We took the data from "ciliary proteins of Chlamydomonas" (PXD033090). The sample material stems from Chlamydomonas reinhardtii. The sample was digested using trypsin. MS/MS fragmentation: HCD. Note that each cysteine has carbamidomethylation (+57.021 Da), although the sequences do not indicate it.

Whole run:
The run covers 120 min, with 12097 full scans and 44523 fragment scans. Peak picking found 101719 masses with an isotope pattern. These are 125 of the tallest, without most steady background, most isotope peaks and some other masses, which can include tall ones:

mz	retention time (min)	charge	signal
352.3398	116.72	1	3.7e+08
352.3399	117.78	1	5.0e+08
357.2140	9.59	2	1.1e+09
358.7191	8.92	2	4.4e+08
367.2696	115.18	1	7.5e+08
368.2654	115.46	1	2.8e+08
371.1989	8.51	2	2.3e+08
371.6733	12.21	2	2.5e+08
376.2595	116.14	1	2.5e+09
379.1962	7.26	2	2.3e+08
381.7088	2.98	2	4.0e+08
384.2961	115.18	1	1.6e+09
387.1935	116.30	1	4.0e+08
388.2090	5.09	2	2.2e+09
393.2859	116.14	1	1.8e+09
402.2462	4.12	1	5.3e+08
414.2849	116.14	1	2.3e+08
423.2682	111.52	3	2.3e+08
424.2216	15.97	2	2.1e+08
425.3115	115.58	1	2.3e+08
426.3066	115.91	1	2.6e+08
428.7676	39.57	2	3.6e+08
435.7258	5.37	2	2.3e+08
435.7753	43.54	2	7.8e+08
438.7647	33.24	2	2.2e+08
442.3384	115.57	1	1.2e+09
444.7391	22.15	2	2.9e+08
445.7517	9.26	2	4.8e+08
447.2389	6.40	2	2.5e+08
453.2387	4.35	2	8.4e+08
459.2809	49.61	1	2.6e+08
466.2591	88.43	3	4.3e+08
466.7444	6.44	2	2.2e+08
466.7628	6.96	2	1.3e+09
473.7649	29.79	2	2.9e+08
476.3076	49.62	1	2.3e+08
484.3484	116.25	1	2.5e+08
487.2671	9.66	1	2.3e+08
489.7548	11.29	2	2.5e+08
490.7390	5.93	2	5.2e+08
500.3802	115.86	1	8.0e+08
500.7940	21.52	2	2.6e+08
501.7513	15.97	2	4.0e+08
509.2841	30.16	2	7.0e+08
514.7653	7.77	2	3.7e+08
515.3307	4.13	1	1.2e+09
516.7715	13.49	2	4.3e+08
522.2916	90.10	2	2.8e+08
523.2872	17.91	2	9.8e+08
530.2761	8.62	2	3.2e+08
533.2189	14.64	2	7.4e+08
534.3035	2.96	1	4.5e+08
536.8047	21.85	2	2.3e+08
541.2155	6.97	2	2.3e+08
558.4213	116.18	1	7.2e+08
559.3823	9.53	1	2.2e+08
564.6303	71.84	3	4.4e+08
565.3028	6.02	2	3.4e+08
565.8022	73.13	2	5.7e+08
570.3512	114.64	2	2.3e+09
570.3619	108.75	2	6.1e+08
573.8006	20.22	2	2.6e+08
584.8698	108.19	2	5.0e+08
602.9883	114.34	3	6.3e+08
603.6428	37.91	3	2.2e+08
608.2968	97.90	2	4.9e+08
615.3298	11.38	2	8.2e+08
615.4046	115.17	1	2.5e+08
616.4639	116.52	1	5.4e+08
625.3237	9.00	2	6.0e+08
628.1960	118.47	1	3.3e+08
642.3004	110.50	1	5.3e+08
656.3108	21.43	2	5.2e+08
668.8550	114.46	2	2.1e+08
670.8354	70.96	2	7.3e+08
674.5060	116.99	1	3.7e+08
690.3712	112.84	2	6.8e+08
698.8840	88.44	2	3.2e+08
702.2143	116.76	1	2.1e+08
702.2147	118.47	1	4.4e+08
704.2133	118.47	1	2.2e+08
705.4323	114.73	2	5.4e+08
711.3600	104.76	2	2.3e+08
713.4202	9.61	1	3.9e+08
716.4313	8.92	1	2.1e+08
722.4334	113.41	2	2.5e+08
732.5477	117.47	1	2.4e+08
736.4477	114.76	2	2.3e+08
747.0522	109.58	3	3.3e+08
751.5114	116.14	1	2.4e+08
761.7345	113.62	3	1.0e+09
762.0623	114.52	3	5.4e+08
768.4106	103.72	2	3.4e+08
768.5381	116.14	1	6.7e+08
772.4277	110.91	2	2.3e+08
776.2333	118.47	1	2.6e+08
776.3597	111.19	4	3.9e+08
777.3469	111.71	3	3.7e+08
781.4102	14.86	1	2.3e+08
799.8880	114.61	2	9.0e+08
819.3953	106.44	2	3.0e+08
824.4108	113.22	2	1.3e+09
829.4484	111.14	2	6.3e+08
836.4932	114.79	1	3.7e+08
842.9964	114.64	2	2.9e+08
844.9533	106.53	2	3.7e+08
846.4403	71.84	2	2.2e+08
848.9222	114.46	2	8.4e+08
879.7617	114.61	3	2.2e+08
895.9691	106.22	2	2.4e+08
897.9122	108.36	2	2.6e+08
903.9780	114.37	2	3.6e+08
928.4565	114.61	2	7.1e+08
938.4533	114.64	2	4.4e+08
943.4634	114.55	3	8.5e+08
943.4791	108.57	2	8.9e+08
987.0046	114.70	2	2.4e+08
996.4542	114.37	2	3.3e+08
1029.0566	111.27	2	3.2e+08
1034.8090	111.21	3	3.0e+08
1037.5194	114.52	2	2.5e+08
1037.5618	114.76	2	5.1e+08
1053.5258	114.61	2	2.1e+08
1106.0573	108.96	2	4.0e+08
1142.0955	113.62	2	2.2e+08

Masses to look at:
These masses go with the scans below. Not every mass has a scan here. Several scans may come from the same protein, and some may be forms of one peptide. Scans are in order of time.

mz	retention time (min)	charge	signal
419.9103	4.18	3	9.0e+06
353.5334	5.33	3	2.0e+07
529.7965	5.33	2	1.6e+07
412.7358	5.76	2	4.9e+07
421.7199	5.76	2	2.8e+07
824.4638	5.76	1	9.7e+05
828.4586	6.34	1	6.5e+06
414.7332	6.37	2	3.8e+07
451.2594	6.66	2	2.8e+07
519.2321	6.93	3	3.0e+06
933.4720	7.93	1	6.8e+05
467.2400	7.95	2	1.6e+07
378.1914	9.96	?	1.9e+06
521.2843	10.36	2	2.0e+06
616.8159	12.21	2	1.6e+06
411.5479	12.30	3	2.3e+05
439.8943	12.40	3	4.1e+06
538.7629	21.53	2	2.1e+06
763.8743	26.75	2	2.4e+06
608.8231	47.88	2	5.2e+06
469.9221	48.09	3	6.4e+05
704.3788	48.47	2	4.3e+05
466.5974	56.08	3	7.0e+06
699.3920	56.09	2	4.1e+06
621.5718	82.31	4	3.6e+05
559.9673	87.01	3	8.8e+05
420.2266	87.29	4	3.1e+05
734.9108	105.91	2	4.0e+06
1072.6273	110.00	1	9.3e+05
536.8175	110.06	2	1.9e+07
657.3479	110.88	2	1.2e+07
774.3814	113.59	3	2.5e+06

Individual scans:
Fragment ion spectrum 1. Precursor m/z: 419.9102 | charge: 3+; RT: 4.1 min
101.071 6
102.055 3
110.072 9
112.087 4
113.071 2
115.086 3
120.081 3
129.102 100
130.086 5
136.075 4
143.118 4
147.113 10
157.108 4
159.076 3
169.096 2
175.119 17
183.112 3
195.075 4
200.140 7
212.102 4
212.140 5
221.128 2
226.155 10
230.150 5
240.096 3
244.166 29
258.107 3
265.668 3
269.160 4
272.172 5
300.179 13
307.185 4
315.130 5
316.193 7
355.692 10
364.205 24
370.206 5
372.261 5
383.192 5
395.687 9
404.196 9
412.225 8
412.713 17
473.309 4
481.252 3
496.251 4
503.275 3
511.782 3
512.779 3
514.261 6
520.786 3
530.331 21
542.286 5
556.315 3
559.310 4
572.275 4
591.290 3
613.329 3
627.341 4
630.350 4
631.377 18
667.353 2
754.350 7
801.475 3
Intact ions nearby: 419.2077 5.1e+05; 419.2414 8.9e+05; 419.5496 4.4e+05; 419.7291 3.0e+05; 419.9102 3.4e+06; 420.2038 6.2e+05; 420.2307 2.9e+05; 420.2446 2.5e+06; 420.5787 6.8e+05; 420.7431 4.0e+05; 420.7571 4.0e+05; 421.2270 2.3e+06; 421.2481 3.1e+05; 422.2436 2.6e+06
Fragment matches: y1 = 147.113; y2 = 244.166; y3 = 372.261; y4 = 473.309; y5 = 530.331; y5^2+ = 265.668; y6 = 631.377; y6^2+ = 316.193; y8 = 801.475; b2 = 200.140; b5 = 514.261; b6 = 627.341; b11^2+ = 556.315; y1-18 = 129.102; y1-17 = 130.086; y2-18 = 226.155; y6-18^2+ = 307.185; y10-18^2+ = 520.786; b2-17 = 183.112; b5-18 = 496.251; b7-18^2+ = 355.692; int. QEG = 315.130; immonium Q = 101.071; immonium E = 102.055
Call: AKQEGLTGTKPK
Match probability: 0.99
Alternatives: none close
From: Flagellar associated protein (CHLRE_03g171900v5, A0A2K3DX53)

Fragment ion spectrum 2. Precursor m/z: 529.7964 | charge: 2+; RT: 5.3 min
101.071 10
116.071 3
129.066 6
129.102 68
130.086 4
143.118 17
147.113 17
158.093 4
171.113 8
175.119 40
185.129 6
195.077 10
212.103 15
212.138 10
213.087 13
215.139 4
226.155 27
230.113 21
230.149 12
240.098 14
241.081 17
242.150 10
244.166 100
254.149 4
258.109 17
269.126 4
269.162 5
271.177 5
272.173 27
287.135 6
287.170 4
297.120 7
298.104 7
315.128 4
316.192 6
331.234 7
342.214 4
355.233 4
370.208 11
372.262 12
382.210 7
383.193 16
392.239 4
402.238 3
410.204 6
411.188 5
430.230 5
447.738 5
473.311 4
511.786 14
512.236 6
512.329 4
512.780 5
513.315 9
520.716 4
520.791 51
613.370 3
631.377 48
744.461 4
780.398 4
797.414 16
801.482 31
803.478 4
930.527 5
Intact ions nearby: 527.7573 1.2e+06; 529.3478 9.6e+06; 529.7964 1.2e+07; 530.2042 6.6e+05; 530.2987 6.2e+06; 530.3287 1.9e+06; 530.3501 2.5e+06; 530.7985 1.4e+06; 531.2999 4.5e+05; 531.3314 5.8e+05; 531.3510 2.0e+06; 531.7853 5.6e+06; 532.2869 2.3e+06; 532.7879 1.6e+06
Compared with scan 1, this peptide measures about 199.13 Da lighter. Recurring here: scan 1's y1, y2, y3, y4, y6, y6^2+ and y8. Shifted by that mass: scan 1's b5 to 315.128 (b3 here).
Fragment matches: y1 = 147.113; y2 = 244.166; y3 = 372.262; y4 = 473.311; y6 = 631.377; y6^2+ = 316.192; y7 = 744.461; y8 = 801.482; y9 = 930.527; b2 = 258.109; b3 = 315.128; y1-18 = 129.102; y1-17 = 130.086; y2-18 = 226.155; y3-17 = 355.233; y6-18 = 613.370; y8-18^2+ = 392.239; b2-18 = 240.098; b2-17 = 241.081; b3-18 = 297.120; b3-17 = 298.104; b4-18 = 410.204; b4-17 = 411.188; b5-17 = 512.236; b8-18 = 797.414; b9-18^2+ = 447.738; a1 = 101.071; a2 = 230.113; a3 = 287.135; precursor-18^2+ = 520.791; int. GL-28 = 143.118; int. GL = 171.113; int. TK-18 = 212.138; int. LT = 215.139; int. TK = 230.149; int. GTK-18 = 269.162; int. GTK = 287.170
Call: QEGLTGTKPK
Match probability: 0.99
Alternatives: none close
From: Flagellar associated protein (CHLRE_03g171900v5, A0A2K3DX53)

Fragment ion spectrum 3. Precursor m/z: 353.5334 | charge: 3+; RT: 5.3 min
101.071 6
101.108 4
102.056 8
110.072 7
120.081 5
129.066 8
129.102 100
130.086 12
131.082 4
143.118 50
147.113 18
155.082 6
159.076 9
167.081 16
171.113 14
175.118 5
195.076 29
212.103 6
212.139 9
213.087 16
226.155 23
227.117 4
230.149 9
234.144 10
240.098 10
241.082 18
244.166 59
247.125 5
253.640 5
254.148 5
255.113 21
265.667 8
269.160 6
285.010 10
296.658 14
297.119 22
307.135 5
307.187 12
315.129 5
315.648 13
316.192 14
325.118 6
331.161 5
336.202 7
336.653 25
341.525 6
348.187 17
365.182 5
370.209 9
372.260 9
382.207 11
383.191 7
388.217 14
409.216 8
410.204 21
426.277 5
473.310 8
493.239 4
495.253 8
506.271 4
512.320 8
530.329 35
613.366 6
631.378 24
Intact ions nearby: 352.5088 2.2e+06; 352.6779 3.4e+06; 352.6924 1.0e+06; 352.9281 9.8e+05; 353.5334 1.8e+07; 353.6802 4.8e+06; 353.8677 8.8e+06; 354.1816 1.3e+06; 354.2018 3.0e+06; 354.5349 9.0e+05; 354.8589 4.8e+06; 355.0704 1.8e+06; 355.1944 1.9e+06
Same neutral mass as scan 2, at another charge and at about the same time. Shared peaks include that scan's b3, y1, y2, y3, y4, y6 and y6^2+.
Fragment matches: y1 = 147.113; y2 = 244.166; y3 = 372.260; y4 = 473.310; y5 = 530.329; y5^2+ = 265.667; y6 = 631.378; y6^2+ = 316.192; b3 = 315.129; y1-18 = 129.102; y1-17 = 130.086; y2-18 = 226.155; y5-18 = 512.320; y6-18 = 613.366; y6-18^2+ = 307.187; b2-18 = 240.098; b2-17 = 241.082; b3-18 = 297.119; b4-18 = 410.204; a1 = 101.071; int. TGTK = 388.217; immonium K = 101.108; immonium E = 102.056
Call: QEGLTGTKPK
Match probability: 0.99
Alternatives: none close
From: Flagellar associated protein (CHLRE_03g171900v5, A0A2K3DX53)

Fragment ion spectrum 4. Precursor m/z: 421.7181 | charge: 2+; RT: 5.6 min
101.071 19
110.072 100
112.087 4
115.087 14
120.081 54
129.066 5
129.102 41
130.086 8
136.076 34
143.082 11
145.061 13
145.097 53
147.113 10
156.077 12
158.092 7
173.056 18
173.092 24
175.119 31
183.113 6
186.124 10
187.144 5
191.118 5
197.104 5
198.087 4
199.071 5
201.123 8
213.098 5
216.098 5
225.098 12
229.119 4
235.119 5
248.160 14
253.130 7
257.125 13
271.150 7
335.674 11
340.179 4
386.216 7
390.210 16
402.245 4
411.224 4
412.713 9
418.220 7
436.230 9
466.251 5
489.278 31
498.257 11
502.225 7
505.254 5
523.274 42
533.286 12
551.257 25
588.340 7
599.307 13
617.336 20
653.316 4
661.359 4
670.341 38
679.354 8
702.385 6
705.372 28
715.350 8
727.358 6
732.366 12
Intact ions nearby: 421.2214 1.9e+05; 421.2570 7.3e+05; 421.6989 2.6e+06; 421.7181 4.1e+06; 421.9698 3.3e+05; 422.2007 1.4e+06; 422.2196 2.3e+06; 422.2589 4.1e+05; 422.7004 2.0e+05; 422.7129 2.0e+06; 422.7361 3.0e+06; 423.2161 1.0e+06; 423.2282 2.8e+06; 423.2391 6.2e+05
Fragment matches: y1 = 175.119; y4 = 505.254; y4^2+ = 253.130; y6 = 705.372; b2 = 225.098; y1-17 = 158.092; a2 = 197.104; precursor-18^2+ = 412.713; immonium Q = 101.071; immonium H = 110.072; immonium R-17 = 112.087
Call: HSLMQAR
Match probability: 0.95
Alternatives: none close
From: Flagellar associated protein (CHLRE_03g171900v5, A0A2K3DX53)

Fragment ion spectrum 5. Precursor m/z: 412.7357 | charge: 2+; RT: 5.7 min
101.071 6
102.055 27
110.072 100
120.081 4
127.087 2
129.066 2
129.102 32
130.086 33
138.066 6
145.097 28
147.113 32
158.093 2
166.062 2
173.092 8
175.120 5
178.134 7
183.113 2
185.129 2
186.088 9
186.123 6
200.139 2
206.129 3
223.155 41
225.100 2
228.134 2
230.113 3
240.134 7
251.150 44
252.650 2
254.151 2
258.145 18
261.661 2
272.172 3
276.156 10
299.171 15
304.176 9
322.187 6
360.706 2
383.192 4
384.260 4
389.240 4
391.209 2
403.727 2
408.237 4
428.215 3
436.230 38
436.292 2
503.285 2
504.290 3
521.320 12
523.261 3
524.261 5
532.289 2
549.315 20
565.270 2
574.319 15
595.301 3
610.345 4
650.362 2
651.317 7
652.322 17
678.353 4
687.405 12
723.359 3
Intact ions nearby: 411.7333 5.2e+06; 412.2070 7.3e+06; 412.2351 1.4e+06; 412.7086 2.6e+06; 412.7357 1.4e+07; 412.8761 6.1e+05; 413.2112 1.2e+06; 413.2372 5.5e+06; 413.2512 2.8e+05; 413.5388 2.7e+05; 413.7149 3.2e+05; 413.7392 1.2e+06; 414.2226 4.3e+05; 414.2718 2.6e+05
Fragment matches: y1 = 147.113; y2 = 276.156; y3 = 389.240; y4 = 503.285; y5 = 574.319; y6 = 687.405; b2 = 251.150; b3 = 322.187; b4 = 436.230; b5 = 549.315; b6 = 678.353; y1-18 = 129.102; y1-17 = 130.086; y2-18 = 258.145; b3-18 = 304.176; b5-17 = 532.289; a2 = 223.155; a4 = 408.237; a5 = 521.320; a6 = 650.362; precursor-18^2+ = 403.727; int. AN-28 = 158.093; int. LA = 185.129; int. AN = 186.088; int. NI-28 = 200.139; int. NI = 228.134; int. LAN = 299.171; int. ANIE = 428.215; immonium E = 102.055; immonium H = 110.072
Call: HLANIEK
Match probability: 0.99
Alternatives: none close
From: Flagellar associated protein (CHLRE_03g171900v5, A0A2K3DX53)

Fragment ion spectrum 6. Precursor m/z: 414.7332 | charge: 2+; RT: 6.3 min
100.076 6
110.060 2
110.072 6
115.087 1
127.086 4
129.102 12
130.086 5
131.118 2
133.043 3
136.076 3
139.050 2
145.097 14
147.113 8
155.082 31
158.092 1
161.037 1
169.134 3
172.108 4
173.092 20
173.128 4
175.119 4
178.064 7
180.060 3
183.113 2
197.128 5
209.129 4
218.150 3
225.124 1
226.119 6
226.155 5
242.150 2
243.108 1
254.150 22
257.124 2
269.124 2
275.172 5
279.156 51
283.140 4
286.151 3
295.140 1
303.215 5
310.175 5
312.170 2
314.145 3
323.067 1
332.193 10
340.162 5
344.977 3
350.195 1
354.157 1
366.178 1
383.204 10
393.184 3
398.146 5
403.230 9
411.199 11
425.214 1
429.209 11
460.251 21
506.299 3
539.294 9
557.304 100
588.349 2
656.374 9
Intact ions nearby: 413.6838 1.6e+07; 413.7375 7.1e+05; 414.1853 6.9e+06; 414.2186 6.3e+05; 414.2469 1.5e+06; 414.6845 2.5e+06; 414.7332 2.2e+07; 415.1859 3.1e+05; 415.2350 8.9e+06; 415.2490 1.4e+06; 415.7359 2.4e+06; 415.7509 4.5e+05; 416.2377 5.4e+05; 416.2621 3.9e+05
Fragment matches: y1 = 147.113; y2 = 218.150; y3 = 275.172; y4 = 332.193; y5 = 403.230; y6 = 460.251; y7 = 557.304; y7^2+ = 279.156; y8 = 656.374; b2 = 173.092; y1-18 = 129.102; y1-17 = 130.086; b2-18 = 155.082; b3-18 = 254.150; a2 = 145.097; int. VP-28 = 169.134; int. VP = 197.128; int. PGA = 226.119; int. GAGG = 243.108; int. AGGA = 257.124; int. PGAG = 283.140; int. PGAGG = 340.162; int. PGAGGA = 411.199
Call: ATVPGAGGAK
Match probability: 0.99
Alternatives: none close
From: Flagellar associated protein (CHLRE_03g171900v5, A0A2K3DX53)

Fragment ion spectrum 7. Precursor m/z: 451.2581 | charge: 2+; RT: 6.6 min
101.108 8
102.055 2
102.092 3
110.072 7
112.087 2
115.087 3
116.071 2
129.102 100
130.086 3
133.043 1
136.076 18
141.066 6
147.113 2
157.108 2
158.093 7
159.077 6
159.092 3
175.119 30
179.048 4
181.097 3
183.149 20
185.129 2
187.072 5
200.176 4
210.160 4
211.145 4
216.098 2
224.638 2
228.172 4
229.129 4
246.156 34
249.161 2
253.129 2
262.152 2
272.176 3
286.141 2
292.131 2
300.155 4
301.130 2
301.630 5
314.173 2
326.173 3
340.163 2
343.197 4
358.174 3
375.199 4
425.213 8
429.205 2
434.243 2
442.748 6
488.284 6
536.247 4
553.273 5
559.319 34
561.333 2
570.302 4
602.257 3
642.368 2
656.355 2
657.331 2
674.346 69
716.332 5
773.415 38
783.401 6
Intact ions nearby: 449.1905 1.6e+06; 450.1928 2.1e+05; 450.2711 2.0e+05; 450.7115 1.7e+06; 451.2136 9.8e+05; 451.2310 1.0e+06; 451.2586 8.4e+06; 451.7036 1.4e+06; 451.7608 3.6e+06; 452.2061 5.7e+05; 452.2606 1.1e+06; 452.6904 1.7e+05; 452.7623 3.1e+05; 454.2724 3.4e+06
Fragment matches: y1 = 175.119; y2 = 246.156; y3 = 375.199; y4 = 488.284; y5 = 559.319; y6 = 674.346; y7 = 773.415; b2 = 228.172; b3 = 343.197; b6 = 656.355; y1-18 = 157.108; y1-17 = 158.093; y2-17 = 229.129; y3-17 = 358.174; b2-18 = 210.160; b2-17 = 211.145; b3-17 = 326.173; a1 = 101.108; a2 = 200.176; precursor-17^2+ = 442.748; int. DA-28 = 159.077; int. AL = 185.129; int. DA = 187.072; int. VDA = 286.141; int. DAL = 300.155; int. ALE = 314.173; immonium E = 102.055; immonium R-17 = 112.087
Call: KVDALEAR
Match probability: 0.99
Alternatives: none close
From: Flagellar associated protein (CHLRE_03g171900v5, A0A2K3DX53)

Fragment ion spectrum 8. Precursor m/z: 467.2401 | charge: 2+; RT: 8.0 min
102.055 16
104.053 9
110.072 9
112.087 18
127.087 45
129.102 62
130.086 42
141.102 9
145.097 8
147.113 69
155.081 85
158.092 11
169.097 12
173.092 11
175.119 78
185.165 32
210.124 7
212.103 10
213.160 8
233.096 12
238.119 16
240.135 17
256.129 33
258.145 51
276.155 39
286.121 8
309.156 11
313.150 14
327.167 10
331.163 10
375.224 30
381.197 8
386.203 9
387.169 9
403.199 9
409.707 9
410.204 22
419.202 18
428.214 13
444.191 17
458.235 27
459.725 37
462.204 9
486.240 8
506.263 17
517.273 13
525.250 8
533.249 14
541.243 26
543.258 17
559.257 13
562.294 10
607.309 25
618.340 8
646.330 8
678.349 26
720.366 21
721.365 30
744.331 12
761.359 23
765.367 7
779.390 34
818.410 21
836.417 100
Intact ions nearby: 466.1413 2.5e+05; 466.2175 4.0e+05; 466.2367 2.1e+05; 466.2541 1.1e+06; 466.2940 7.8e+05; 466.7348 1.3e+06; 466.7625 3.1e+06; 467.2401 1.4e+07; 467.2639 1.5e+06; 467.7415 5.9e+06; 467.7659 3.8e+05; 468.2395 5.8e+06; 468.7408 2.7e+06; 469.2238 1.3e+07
Fragment matches: y1 = 147.113; y2 = 276.155; y3 = 375.224; y4 = 506.263; y5 = 607.309; y6 = 678.349; y7 = 779.390; y8 = 836.417; b2 = 155.081; b3 = 256.129; b4 = 327.167; b5 = 428.214; b6 = 559.257; y1-18 = 129.102; y1-17 = 130.086; y2-18 = 258.145; y6-17^2+ = 331.163; y7-18^2+ = 381.197; y8-18 = 818.410; y8-18^2+ = 409.707; b3-18 = 238.119; b4-18 = 309.156; b5-18 = 410.204; b6-18 = 541.243; a2 = 127.087; precursor-18^2+ = 458.235; int. TA-28 = 145.097; int. TA = 173.092; int. TM = 233.096; int. ATMV = 403.199; immonium E = 102.055; immonium M = 104.053
Call: PGTATMVEK
Match probability: 0.99
Alternatives: none close
From: Flagellar associated protein (CHLRE_03g171900v5, A0A2K3DX53)

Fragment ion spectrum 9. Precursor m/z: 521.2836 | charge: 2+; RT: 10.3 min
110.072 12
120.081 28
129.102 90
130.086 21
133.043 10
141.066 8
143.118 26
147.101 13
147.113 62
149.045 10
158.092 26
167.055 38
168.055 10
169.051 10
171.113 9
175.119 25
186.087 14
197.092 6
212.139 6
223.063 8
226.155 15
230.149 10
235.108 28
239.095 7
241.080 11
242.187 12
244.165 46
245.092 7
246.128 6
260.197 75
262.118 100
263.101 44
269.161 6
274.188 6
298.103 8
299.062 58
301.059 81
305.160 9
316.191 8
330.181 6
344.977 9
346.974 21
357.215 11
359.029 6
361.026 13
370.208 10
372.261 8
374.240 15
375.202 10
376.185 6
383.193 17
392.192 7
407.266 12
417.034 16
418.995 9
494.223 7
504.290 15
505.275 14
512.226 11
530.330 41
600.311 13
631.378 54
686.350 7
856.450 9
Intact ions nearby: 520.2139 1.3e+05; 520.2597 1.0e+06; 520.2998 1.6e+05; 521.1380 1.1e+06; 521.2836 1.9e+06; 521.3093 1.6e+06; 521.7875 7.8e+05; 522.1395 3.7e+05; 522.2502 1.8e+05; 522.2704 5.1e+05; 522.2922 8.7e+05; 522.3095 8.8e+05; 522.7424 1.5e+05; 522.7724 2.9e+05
Relative to scan 2, the neutral mass is about 17.03 Da lighter. The peaks in common include that scan's y1, y2, y3, y6 and y6^2+. Shifted by that mass: that scan's b2 to 241.080, b3 to 298.103.
Fragment matches: y1 = 147.113; y2 = 244.165; y3 = 372.261; y5 = 530.330; y6 = 631.378; y6^2+ = 316.191; b2 = 241.080; b3 = 298.103; y1-18 = 129.102; y1-17 = 130.086; y2-18 = 226.155; b5-18 = 494.223
Call: [-17.0265]-QEGLTGTKPK
Match probability: 0.99
Alternatives: none close
From: Flagellar associated protein (CHLRE_03g171900v5, A0A2K3DX53)

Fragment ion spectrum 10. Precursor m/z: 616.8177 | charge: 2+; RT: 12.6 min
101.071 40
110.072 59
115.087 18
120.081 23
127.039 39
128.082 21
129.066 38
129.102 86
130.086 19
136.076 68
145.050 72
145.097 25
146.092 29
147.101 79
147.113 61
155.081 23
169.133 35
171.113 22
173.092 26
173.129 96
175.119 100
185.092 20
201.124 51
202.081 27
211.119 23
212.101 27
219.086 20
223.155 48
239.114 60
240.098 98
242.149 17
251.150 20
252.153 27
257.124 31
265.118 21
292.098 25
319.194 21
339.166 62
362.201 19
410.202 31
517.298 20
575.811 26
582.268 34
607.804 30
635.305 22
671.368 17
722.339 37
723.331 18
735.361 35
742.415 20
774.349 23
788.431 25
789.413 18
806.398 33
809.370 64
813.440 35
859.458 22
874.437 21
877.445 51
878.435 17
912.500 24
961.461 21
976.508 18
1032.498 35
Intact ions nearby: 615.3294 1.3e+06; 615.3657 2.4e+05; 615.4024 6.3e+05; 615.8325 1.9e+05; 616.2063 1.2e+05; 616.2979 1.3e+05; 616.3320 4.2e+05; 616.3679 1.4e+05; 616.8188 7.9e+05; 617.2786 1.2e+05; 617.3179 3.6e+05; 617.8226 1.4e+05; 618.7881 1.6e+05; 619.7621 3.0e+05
Fragment matches: y1 = 147.113; y4 = 517.298; y6 = 735.361; y7 = 806.398; y8 = 877.445; y9 = 976.508; b2 = 257.124; y1-18 = 129.102; y1-17 = 130.086; y6-64 = 671.368; y8-64 = 813.440; b2-18 = 239.114; b2-17 = 240.098; b3-17 = 339.166; b4-17 = 410.202; a1 = 101.071; precursor-18^2+ = 607.804; int. VAA = 242.149
Call: QQVAAAM[+15.9949]EQLK
Match probability: 0.99
Alternatives: none close
From: Flagellar associated protein (CHLRE_03g171900v5, A0A2K3DX53)

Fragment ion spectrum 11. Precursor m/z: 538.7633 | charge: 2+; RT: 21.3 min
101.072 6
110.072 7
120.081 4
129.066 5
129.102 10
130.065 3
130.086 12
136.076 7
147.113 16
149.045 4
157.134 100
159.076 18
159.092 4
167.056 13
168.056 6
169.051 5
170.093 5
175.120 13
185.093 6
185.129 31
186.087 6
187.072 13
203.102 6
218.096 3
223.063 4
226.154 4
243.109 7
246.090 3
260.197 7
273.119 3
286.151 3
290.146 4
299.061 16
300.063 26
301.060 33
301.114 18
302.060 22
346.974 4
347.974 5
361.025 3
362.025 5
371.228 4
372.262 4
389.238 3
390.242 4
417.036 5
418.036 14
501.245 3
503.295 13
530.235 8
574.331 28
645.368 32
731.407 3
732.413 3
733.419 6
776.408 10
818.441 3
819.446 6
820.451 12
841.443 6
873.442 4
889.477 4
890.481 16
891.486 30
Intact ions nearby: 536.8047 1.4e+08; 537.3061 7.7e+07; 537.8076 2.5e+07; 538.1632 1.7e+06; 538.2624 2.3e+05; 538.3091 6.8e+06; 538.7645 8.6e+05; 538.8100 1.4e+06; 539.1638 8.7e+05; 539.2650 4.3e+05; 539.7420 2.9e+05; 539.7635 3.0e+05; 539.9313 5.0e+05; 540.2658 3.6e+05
Fragment matches: y1 = 175.120; y4 = 503.295; y5 = 574.331; y6 = 645.368; y7 = 776.408; b2 = 187.072; b3 = 301.114; y2-17 = 286.151; a2 = 159.076; a3 = 273.119; immonium Q = 101.072
Call: DANMAASLQR
Match probability: 0.99
Alternatives: none close
From: Flagellar associated protein (CHLRE_03g171900v5, A0A2K3DX53)

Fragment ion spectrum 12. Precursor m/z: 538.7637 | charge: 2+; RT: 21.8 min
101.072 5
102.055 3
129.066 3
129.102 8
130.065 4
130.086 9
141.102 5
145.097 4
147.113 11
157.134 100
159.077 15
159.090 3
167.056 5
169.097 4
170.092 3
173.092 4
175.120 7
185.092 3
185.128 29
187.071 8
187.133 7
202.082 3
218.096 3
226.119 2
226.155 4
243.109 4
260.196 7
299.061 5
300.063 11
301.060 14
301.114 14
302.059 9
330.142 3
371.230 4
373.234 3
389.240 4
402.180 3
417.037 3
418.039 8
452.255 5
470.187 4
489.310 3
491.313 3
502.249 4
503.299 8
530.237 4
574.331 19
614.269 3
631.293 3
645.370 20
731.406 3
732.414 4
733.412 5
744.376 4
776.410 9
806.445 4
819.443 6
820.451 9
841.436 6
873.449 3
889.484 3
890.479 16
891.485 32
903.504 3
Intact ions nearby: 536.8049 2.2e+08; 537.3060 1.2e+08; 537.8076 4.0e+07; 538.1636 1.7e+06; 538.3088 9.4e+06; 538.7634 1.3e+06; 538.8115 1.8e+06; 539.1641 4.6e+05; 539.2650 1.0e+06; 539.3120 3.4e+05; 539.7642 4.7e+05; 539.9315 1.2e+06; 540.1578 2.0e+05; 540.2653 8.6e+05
The same precursor as scan 11. Shared peaks include scan 11's b2, b3, y1, y4, y5, y6 and y7.
Fragment matches: y1 = 175.120; y4 = 503.299; y5 = 574.331; y6 = 645.370; y7 = 776.410; b2 = 187.071; b3 = 301.114; a2 = 159.077; immonium Q = 101.072
Call: DANMAASLQR
Match probability: 0.99
Alternatives: none close
From: Flagellar associated protein (CHLRE_03g171900v5, A0A2K3DX53)

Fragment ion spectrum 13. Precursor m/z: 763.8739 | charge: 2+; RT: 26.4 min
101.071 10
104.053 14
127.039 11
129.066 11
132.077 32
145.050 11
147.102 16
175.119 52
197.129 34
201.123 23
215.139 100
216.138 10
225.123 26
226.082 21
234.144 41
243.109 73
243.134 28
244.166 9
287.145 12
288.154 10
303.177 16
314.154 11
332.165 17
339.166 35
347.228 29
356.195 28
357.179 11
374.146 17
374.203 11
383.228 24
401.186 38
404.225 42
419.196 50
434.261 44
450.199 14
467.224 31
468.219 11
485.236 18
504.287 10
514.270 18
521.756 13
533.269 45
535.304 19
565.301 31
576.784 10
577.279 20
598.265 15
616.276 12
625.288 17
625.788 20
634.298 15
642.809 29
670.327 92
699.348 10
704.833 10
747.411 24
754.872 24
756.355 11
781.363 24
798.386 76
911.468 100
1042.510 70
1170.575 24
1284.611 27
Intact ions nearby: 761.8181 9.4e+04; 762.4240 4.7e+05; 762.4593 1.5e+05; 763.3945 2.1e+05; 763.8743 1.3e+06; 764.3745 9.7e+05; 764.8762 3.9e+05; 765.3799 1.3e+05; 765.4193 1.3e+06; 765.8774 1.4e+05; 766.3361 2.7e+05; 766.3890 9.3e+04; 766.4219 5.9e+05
Fragment matches: y1 = 175.119; y2 = 303.177; y3 = 404.225; y4 = 533.269; y5 = 670.327; y6 = 798.386; y7 = 911.468; y8 = 1042.510; y8^2+ = 521.756; y9 = 1170.575; y10 = 1284.611; y10^2+ = 642.809; y11^2+ = 699.348; b2 = 243.134; b3 = 357.179; b4 = 485.236; b5 = 616.276; y6-17 = 781.363; y9-18^2+ = 576.784; y9-17^2+ = 577.279; y10-17^2+ = 634.298; b2-18 = 225.123; b3-18 = 339.166; b4-18 = 467.224; b5-18 = 598.265; a2 = 215.139; precursor-18^2+ = 754.872; int. NQ = 243.109; int. INQ = 356.195; int. NQM = 374.146; immonium Q = 101.071; immonium M = 104.053
Call: EINQMLQHETQR
Match probability: 0.99
Alternatives: none close
From: Flagellar associated protein (CHLRE_03g171900v5, A0A2K3DX53)

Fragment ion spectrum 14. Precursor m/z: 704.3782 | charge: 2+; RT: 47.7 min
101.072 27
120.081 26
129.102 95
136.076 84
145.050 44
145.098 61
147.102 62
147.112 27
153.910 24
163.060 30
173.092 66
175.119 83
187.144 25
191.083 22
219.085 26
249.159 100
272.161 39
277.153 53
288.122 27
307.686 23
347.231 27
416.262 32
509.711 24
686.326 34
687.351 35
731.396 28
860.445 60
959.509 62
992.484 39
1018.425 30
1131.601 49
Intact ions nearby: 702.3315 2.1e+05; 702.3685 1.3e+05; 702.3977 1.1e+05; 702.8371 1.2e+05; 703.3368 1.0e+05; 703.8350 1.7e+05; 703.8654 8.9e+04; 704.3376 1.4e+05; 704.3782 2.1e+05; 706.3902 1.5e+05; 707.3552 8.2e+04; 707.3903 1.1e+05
Fragment matches: y1 = 147.112; y6 = 731.396; y7 = 860.445; y8 = 959.509; y10 = 1131.601; b2 = 277.153; y1-18 = 129.102; a2 = 249.159; int. TAV = 272.161; immonium Y = 136.076
Call: YLTAVEIEEGRK
Match probability: 0.90
Alternatives: none close
From: Flagellar associated protein (CHLRE_03g171900v5, A0A2K3DX53)

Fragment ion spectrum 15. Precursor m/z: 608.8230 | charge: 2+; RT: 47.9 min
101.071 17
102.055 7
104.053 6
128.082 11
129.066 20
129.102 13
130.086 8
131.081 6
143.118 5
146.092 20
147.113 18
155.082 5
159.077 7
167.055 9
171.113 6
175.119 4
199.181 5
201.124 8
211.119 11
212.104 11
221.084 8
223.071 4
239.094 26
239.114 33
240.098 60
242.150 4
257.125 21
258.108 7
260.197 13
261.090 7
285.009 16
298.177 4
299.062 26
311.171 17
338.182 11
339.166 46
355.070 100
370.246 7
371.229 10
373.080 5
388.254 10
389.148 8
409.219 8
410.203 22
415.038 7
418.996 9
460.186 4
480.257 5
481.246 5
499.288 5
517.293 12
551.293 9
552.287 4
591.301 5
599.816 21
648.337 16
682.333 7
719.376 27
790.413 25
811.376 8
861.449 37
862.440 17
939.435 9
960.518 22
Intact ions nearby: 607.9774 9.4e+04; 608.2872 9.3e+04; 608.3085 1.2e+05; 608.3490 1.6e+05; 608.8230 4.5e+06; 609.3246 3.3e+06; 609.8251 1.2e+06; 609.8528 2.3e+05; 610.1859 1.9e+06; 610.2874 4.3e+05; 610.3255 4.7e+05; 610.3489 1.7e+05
Relative to scan 10, this peptide measures about 15.99 Da lighter. The peaks in common include that scan's b2, y1 and y4. Shifted by that mass: scan 10's y6 to 719.376, y7 to 790.413, y8 to 861.449, y9 to 960.518.
Fragment matches: y1 = 147.113; y2 = 260.197; y3 = 388.254; y4 = 517.293; y5 = 648.337; y6 = 719.376; y7 = 790.413; y8 = 861.449; y9 = 960.518; b2 = 257.125; y1-18 = 129.102; y1-17 = 130.086; y3-18 = 370.246; y3-17 = 371.229; y4-18 = 499.288; b2-18 = 239.114; b2-17 = 240.098; b3-18 = 338.182; b3-17 = 339.166; b4-18 = 409.219; b4-17 = 410.203; b5-18 = 480.257; b6-18 = 551.293; b7-18 = 682.333; b8-18 = 811.376; b9-18 = 939.435; a1 = 101.071; precursor-18^2+ = 599.816; int. VA-28 = 143.118; int. VA = 171.113; int. QL = 242.150; int. EQ = 258.108; int. ME = 261.090; int. MEQ = 389.148; int. AMEQ = 460.186; immonium E = 102.055; immonium M = 104.053
Call: QQVAAAMEQLK
Match probability: 0.99
Alternatives: none close
From: Flagellar associated protein (CHLRE_03g171900v5, A0A2K3DX53)

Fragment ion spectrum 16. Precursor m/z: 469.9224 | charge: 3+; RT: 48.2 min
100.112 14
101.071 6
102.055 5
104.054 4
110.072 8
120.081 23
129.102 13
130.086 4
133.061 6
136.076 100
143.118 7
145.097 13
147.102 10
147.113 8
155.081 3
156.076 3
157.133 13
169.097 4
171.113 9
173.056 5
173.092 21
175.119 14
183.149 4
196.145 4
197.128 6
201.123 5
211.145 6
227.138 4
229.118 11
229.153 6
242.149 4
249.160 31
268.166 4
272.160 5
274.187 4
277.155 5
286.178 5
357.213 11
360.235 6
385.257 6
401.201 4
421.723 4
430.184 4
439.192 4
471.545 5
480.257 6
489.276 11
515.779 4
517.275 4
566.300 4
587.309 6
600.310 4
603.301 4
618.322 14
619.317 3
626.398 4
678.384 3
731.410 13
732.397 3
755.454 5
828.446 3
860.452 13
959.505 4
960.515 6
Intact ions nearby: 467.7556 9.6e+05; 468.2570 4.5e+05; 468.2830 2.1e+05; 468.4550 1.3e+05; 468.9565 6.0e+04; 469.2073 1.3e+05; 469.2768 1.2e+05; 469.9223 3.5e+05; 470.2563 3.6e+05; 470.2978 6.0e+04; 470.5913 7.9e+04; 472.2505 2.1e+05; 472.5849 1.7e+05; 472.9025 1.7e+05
The same neutral mass as scan 14, at another charge and at about the same time. Shared peaks include scan 14's b2, y1, y6, y7 and y8.
Fragment matches: y1 = 147.113; y3 = 360.235; y4 = 489.276; y5 = 618.322; y6 = 731.410; y7 = 860.452; y8 = 959.505; y8^2+ = 480.257; y9^2+ = 515.779; y10^2+ = 566.300; b2 = 277.155; y1-18 = 129.102; y1-17 = 130.086; y5-18 = 600.310; y7-18^2+ = 421.723; a2 = 249.160; int. AV-28 = 143.118; int. TA-28 = 145.097; int. TA-18 = 155.081; int. AV = 171.113; int. TA = 173.092; int. VE-28 = 201.123; int. VE = 229.118; int. LTA-18 = 268.166; int. TAV = 272.160; int. LTA = 286.178; int. TAVE = 401.201; immonium E = 102.055; immonium Y = 136.076
Call: YLTAVEIEEGRK
Match probability: 0.99
Alternatives: none close
From: Flagellar associated protein (CHLRE_03g171900v5, A0A2K3DX53)

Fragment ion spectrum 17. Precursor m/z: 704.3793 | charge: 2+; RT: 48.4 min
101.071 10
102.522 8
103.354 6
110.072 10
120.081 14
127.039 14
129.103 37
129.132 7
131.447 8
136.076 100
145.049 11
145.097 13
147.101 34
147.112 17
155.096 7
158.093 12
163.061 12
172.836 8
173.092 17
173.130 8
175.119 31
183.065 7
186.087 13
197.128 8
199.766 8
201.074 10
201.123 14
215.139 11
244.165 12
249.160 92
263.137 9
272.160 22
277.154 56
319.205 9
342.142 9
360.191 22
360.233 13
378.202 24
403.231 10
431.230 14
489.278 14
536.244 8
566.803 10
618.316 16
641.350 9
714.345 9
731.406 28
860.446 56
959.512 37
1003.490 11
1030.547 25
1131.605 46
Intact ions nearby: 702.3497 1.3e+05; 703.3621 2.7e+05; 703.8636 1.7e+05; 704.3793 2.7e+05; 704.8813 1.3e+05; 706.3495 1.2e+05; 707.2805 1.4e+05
The same neutral mass as scan 16, in a different charge state and at about the same time. Recurring here: that scan's b2, y1, y3, y4, y5, y6, y7 and y8.
Fragment matches: y1 = 147.112; y3 = 360.233; y4 = 489.278; y5 = 618.316; y6 = 731.406; y7 = 860.446; y8 = 959.512; y9 = 1030.547; y10 = 1131.605; b2 = 277.154; b3 = 378.202; y1-18 = 129.103; b3-18 = 360.191; b4-18 = 431.230; a2 = 249.160; int. TA-28 = 145.097; int. TA = 173.092; int. LT-18 = 197.128; int. LT = 215.139; int. TAV = 272.160; immonium Y = 136.076
Call: YLTAVEIEEGRK
Match probability: 0.99
Alternatives: none close
From: Flagellar associated protein (CHLRE_03g171900v5, A0A2K3DX53)

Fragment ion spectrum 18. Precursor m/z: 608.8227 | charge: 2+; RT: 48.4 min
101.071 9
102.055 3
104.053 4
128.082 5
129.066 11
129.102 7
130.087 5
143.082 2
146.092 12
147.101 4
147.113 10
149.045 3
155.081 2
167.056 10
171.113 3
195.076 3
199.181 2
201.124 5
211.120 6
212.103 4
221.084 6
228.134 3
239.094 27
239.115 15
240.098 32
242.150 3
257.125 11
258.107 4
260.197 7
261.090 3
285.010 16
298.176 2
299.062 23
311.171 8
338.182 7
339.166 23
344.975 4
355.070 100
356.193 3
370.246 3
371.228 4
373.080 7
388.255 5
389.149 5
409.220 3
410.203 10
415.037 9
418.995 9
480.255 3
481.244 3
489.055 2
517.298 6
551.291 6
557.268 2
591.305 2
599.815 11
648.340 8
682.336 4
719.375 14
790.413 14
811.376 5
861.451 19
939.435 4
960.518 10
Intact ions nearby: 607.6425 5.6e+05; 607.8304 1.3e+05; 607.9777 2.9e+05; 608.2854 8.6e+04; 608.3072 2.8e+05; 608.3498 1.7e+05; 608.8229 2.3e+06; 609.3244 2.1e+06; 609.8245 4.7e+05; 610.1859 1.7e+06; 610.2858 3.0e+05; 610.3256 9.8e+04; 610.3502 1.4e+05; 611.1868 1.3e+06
The same precursor as scan 15. Recurring here: that scan's y2, y3, y4, y5, y6, y7, y8 and y9.
Fragment matches: y1 = 147.113; y2 = 260.197; y3 = 388.255; y4 = 517.298; y5 = 648.340; y6 = 719.375; y7 = 790.413; y8 = 861.451; y9 = 960.518; b2 = 257.125; b3 = 356.193; y1-18 = 129.102; y1-17 = 130.087; y3-18 = 370.246; y3-17 = 371.228; b2-18 = 239.115; b2-17 = 240.098; b3-18 = 338.182; b3-17 = 339.166; b4-18 = 409.220; b4-17 = 410.203; b5-18 = 480.255; b5-17 = 481.244; b6-18 = 551.291; b7-18 = 682.336; b8-18 = 811.376; b9-18 = 939.435; a1 = 101.071; precursor-18^2+ = 599.815; int. AA = 143.082; int. VA = 171.113; int. QV = 228.134; int. QL = 242.150; int. EQ = 258.107; int. ME = 261.090; int. MEQ = 389.149; immonium E = 102.055; immonium M = 104.053
Call: QQVAAAMEQLK
Match probability: 0.99
Alternatives: none close
From: Flagellar associated protein (CHLRE_03g171900v5, A0A2K3DX53)

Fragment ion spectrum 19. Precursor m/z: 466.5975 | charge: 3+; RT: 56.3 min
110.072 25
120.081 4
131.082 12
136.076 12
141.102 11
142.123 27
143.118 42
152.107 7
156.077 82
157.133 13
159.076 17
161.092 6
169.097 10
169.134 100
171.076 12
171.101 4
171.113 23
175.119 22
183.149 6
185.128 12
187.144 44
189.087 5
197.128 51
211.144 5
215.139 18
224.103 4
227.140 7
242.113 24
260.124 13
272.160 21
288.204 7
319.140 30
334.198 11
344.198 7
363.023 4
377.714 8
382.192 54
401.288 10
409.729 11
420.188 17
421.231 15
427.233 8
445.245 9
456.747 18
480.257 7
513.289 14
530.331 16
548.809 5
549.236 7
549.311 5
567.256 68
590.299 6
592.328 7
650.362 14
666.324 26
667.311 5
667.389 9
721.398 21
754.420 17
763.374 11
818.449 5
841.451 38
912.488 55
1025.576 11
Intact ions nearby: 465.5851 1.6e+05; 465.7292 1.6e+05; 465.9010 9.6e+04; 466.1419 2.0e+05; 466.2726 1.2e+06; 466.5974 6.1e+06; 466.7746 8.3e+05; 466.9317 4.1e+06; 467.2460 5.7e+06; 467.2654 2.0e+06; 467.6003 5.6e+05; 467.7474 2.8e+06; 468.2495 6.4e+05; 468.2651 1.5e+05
Fragment matches: y1 = 175.119; y2 = 288.204; y3 = 401.288; y4 = 530.331; y5 = 667.389; y5^2+ = 334.198; y6 = 754.420; y6^2+ = 377.714; y7 = 841.451; y7^2+ = 421.231; y8 = 912.488; y8^2+ = 456.747; y9 = 1025.576; y9^2+ = 513.289; y10^2+ = 548.809; y11^2+ = 592.328; b2 = 215.139; y5-17 = 650.362; b2-18 = 197.128; a2 = 187.144; int. TSA-18 = 242.113; int. TSA = 260.124; int. SAL = 272.160; immonium H = 110.072; y10^2+ M+1 = 549.311
Call: ITSALASSHEILR
Match probability: 0.99
Alternatives: none close
From: Flagellar associated protein (CHLRE_03g171900v5, A0A2K3DX53)

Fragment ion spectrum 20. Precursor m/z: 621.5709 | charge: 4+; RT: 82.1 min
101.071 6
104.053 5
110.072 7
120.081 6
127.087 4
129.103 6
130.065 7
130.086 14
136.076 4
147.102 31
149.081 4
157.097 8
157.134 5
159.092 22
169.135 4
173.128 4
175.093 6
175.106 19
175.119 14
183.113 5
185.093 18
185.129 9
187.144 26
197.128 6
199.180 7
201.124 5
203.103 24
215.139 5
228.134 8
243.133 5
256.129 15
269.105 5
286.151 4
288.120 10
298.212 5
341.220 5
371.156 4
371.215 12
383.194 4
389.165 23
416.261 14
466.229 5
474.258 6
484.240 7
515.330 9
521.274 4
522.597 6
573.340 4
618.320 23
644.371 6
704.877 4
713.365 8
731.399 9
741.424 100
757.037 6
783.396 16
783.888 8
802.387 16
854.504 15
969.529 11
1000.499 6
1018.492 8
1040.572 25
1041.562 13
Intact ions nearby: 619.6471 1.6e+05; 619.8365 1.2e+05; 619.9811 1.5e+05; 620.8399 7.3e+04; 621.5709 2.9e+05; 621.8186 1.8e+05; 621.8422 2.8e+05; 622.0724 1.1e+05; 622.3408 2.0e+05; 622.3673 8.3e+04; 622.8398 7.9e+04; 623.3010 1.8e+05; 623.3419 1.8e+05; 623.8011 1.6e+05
Fragment matches: y1 = 175.119; y3 = 416.261; y5 = 618.320; y6 = 731.399; b2 = 215.139; b14^2+ = 783.396; b14^3+ = 522.597; y2-17 = 286.151; b2-18 = 197.128; a2 = 187.144; immonium Q = 101.071; immonium M = 104.053; immonium H = 110.072; immonium W = 159.092
Call: TIMHQGHAHRPAVEWLSDLQR via the M+1 peak
Match probability: 0.90
Alternatives: none close
From: Flagellar associated protein (CHLRE_03g171900v5, A0A2K3DX53)

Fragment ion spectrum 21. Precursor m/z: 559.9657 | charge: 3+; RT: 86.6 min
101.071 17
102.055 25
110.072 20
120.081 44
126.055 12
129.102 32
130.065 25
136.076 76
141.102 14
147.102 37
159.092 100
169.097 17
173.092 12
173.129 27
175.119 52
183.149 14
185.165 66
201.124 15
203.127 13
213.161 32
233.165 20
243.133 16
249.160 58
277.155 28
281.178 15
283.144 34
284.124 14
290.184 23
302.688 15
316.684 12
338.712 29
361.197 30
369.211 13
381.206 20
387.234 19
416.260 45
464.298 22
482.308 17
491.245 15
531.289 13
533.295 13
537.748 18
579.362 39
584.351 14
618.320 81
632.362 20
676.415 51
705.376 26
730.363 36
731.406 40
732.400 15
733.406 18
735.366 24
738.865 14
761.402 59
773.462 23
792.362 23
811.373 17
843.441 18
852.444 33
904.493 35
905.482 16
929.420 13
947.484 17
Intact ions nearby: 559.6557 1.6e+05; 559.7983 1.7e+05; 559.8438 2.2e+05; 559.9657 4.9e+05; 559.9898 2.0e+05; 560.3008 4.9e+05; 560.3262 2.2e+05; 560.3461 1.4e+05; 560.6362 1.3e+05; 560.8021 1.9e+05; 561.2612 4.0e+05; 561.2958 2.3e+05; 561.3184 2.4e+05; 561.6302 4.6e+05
Fragment matches: y1 = 175.119; y3 = 416.260; y4 = 531.289; y5 = 618.320; y6 = 731.406; b5 = 533.295; b6 = 632.362; b6^2+ = 316.684; b7 = 761.402; b7^2+ = 381.206; b8 = 947.484; a7 = 733.406; immonium Q = 101.071; immonium E = 102.055; immonium H = 110.072; immonium W = 159.092
Call: AHRPAVEWLSDLQR
Match probability: 0.99
Alternatives: none close
From: Flagellar associated protein (CHLRE_03g171900v5, A0A2K3DX53)

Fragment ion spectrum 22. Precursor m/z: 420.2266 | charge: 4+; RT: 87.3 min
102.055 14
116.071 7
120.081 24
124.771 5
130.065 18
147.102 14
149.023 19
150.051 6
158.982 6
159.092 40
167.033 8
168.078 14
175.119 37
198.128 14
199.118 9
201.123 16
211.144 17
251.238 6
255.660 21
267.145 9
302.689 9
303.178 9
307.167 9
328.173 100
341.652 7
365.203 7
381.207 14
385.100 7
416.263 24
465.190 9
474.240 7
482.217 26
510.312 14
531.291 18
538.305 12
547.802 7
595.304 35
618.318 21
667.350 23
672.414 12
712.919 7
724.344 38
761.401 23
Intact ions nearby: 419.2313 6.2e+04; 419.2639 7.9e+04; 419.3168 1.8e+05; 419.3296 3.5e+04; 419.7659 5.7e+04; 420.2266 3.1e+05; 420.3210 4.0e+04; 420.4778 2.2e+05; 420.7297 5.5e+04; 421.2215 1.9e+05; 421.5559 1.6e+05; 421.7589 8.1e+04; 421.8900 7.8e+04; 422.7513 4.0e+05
The same neutral mass as scan 21, in a different charge state. Shared peaks include scan 21's b7, b7^2+, y1, y3, y4 and y5.
Fragment matches: y1 = 175.119; y2 = 303.178; y3 = 416.263; y4 = 531.291; y5 = 618.318; b3 = 365.203; b5^2+ = 267.145; b7 = 761.401; b7^2+ = 381.207; b8^2+ = 474.240; immonium E = 102.055; immonium W = 159.092
Call: AHRPAVEWLSDLQR
Match probability: 0.99
Alternatives: none close
From: Flagellar associated protein (CHLRE_03g171900v5, A0A2K3DX53)

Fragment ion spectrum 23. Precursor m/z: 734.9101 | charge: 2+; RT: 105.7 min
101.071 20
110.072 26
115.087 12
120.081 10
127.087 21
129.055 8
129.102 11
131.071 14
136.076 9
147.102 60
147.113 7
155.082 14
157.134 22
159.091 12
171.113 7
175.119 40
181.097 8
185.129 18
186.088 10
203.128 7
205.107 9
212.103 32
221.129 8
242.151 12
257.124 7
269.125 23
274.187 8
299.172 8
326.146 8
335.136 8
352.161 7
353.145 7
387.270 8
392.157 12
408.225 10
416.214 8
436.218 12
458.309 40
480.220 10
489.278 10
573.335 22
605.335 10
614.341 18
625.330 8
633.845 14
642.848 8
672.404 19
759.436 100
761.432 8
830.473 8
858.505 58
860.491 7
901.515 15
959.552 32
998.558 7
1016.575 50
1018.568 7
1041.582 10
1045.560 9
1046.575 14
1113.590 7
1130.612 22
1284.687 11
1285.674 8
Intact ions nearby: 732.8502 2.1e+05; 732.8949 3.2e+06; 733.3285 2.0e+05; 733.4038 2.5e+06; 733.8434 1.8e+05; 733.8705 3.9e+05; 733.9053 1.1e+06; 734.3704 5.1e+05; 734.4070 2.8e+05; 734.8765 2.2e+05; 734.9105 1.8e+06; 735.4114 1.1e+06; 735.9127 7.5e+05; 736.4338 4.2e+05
Fragment matches: y1 = 175.119; y2 = 274.187; y3 = 387.270; y4 = 458.309; y5 = 573.335; y6 = 672.404; y7 = 759.436; y8 = 858.505; y9 = 959.552; y10 = 1016.575; y11 = 1130.612; y12^2+ = 614.341; y13 = 1284.687; y13^2+ = 642.848; b2 = 185.129; b3 = 242.151; y10-18 = 998.558; y11-17 = 1113.590; y12-18^2+ = 605.335; y13-18^2+ = 633.845; b5-17 = 436.218; a2 = 157.134; int. GP-28 = 127.087; int. GP = 155.082; int. PN = 212.103; int. GPN = 269.125; int. GPNG = 326.146
Call: LAGPNGTVSVDALVR
Match probability: 0.99
Alternatives: none close
From: Flagellar associated protein (CHLRE_03g171900v5, A0A2K3DX53)

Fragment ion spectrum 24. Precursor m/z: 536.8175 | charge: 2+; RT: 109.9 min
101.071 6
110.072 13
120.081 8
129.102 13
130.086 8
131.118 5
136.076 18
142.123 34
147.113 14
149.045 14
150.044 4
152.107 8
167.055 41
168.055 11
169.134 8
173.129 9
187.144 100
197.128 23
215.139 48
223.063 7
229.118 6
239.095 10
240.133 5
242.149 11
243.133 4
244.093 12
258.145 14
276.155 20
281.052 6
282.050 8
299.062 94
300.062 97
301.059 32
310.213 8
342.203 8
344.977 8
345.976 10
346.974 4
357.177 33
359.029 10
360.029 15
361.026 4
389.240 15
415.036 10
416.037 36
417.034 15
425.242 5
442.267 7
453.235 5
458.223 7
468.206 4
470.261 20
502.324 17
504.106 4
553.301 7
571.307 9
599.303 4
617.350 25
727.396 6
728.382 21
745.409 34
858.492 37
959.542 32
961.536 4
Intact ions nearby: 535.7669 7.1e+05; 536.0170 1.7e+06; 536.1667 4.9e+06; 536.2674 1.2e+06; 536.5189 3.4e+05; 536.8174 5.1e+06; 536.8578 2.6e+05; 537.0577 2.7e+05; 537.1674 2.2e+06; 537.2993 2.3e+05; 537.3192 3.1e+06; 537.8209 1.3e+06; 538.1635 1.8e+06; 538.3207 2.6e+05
Fragment matches: y1 = 147.113; y2 = 276.155; y3 = 389.240; y4 = 502.324; y5 = 617.350; y6 = 745.409; y7 = 858.492; y8 = 959.542; b2 = 215.139; b5 = 571.307; y1-18 = 129.102; y1-17 = 130.086; y2-18 = 258.145; y6-18 = 727.396; y6-17 = 728.382; b2-18 = 197.128; b3-18 = 310.213; b5-18 = 553.301; a2 = 187.144; int. DLI = 342.203; int. IQD = 357.177; int. TIQD = 458.223; int. IQDL = 470.261; immonium Q = 101.071
Call: ITIQDLIEK
Match probability: 0.99
Alternatives: none close
From: Flagellar associated protein (CHLRE_03g171900v5, A0A2K3DX53)

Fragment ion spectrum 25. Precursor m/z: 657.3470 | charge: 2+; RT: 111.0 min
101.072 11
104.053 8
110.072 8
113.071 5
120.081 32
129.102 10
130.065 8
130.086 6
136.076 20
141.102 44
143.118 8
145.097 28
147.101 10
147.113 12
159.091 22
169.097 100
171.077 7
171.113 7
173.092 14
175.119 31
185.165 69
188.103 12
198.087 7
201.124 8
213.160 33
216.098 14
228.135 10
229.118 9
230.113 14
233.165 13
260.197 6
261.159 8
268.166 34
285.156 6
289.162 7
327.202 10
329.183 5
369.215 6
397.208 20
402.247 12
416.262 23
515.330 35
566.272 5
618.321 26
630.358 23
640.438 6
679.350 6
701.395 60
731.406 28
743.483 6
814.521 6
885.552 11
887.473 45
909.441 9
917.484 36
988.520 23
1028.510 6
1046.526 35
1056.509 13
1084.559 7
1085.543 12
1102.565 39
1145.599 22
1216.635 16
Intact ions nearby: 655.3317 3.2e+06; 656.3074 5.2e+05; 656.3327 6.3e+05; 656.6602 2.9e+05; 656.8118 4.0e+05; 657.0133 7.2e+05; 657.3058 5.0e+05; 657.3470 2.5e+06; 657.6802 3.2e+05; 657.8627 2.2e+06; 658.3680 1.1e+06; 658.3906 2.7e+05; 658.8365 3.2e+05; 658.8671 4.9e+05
Against scan 21, the neutral mass is about 364.20 Da lighter. Shared peaks include that scan's y1, y3, y5 and y6. Shifted by that mass: scan 21's b5 to 169.097 (b2 here), b6 to 268.166 (b3 here), b7 to 397.208 (b4 here).
Fragment matches: y1 = 175.119; y3 = 416.262; y5 = 618.321; y6 = 731.406; y7 = 917.484; y8 = 1046.526; y9 = 1145.599; y10 = 1216.635; b2 = 169.097; b3 = 268.166; b4 = 397.208; y8-18 = 1028.510; a2 = 141.102; a4 = 369.215; immonium Q = 101.072; immonium W = 159.091
Call: PAVEWLSDLQR
Match probability: 0.99
Alternatives: none close
From: Flagellar associated protein (CHLRE_03g171900v5, A0A2K3DX53)

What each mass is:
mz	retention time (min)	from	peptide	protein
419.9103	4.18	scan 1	AKQEGLTGTKPK	Flagellar associated protein (A0A2K3DX53)
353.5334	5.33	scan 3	QEGLTGTKPK	Flagellar associated protein (A0A2K3DX53)
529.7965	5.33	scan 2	QEGLTGTKPK	Flagellar associated protein (A0A2K3DX53)
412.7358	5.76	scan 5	HLANIEK	Flagellar associated protein (A0A2K3DX53)
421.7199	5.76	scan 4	HSLMQAR	Flagellar associated protein (A0A2K3DX53)
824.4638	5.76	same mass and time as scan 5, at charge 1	HLANIEK	Flagellar associated protein (A0A2K3DX53)
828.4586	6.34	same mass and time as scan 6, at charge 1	ATVPGAGGAK	Flagellar associated protein (A0A2K3DX53)
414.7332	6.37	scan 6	ATVPGAGGAK	Flagellar associated protein (A0A2K3DX53)
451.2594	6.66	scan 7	KVDALEAR	Flagellar associated protein (A0A2K3DX53)
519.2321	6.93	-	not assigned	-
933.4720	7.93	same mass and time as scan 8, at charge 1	PGTATMVEK	Flagellar associated protein (A0A2K3DX53)
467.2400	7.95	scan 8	PGTATMVEK	Flagellar associated protein (A0A2K3DX53)
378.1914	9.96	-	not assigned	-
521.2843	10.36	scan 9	[-17.0265]-QEGLTGTKPK	Flagellar associated protein (A0A2K3DX53)
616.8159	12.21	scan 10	QQVAAAM[+15.9949]EQLK	Flagellar associated protein (A0A2K3DX53)
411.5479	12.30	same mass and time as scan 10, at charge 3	QQVAAAM[+15.9949]EQLK	Flagellar associated protein (A0A2K3DX53)
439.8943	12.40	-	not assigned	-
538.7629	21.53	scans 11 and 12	DANMAASLQR	Flagellar associated protein (A0A2K3DX53)
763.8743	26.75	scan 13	EINQMLQHETQR	Flagellar associated protein (A0A2K3DX53)
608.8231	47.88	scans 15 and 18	QQVAAAMEQLK	Flagellar associated protein (A0A2K3DX53)
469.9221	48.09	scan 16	YLTAVEIEEGRK	Flagellar associated protein (A0A2K3DX53)
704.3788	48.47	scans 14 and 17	YLTAVEIEEGRK	Flagellar associated protein (A0A2K3DX53)
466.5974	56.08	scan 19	ITSALASSHEILR	Flagellar associated protein (A0A2K3DX53)
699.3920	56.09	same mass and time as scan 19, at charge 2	ITSALASSHEILR	Flagellar associated protein (A0A2K3DX53)
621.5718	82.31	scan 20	TIMHQGHAHRPAVEWLSDLQR via the M+1 peak	Flagellar associated protein (A0A2K3DX53)
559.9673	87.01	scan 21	AHRPAVEWLSDLQR	Flagellar associated protein (A0A2K3DX53)
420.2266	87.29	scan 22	AHRPAVEWLSDLQR	Flagellar associated protein (A0A2K3DX53)
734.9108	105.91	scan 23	LAGPNGTVSVDALVR	Flagellar associated protein (A0A2K3DX53)
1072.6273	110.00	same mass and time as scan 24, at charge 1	ITIQDLIEK	Flagellar associated protein (A0A2K3DX53)
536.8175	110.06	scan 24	ITIQDLIEK	Flagellar associated protein (A0A2K3DX53)
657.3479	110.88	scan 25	PAVEWLSDLQR	Flagellar associated protein (A0A2K3DX53)
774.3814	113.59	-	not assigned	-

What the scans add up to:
- Scans 1, 2, 3, 4, 5, 6, 7, 8, 9, 10, 11, 12, 13, 14, 15, 16, 17, 18, 19, 20, 21, 22, 23, 24 and 25: 17 peptides of Flagellar associated protein (CHLRE_03g171900v5, A0A2K3DX53). These scans cover residues 2-43, 130-139, 148-156, 171-182, 192-199, 320-326, 334-346, 392-403, 479-485, 487-507 and 515-529 of its 535 residues.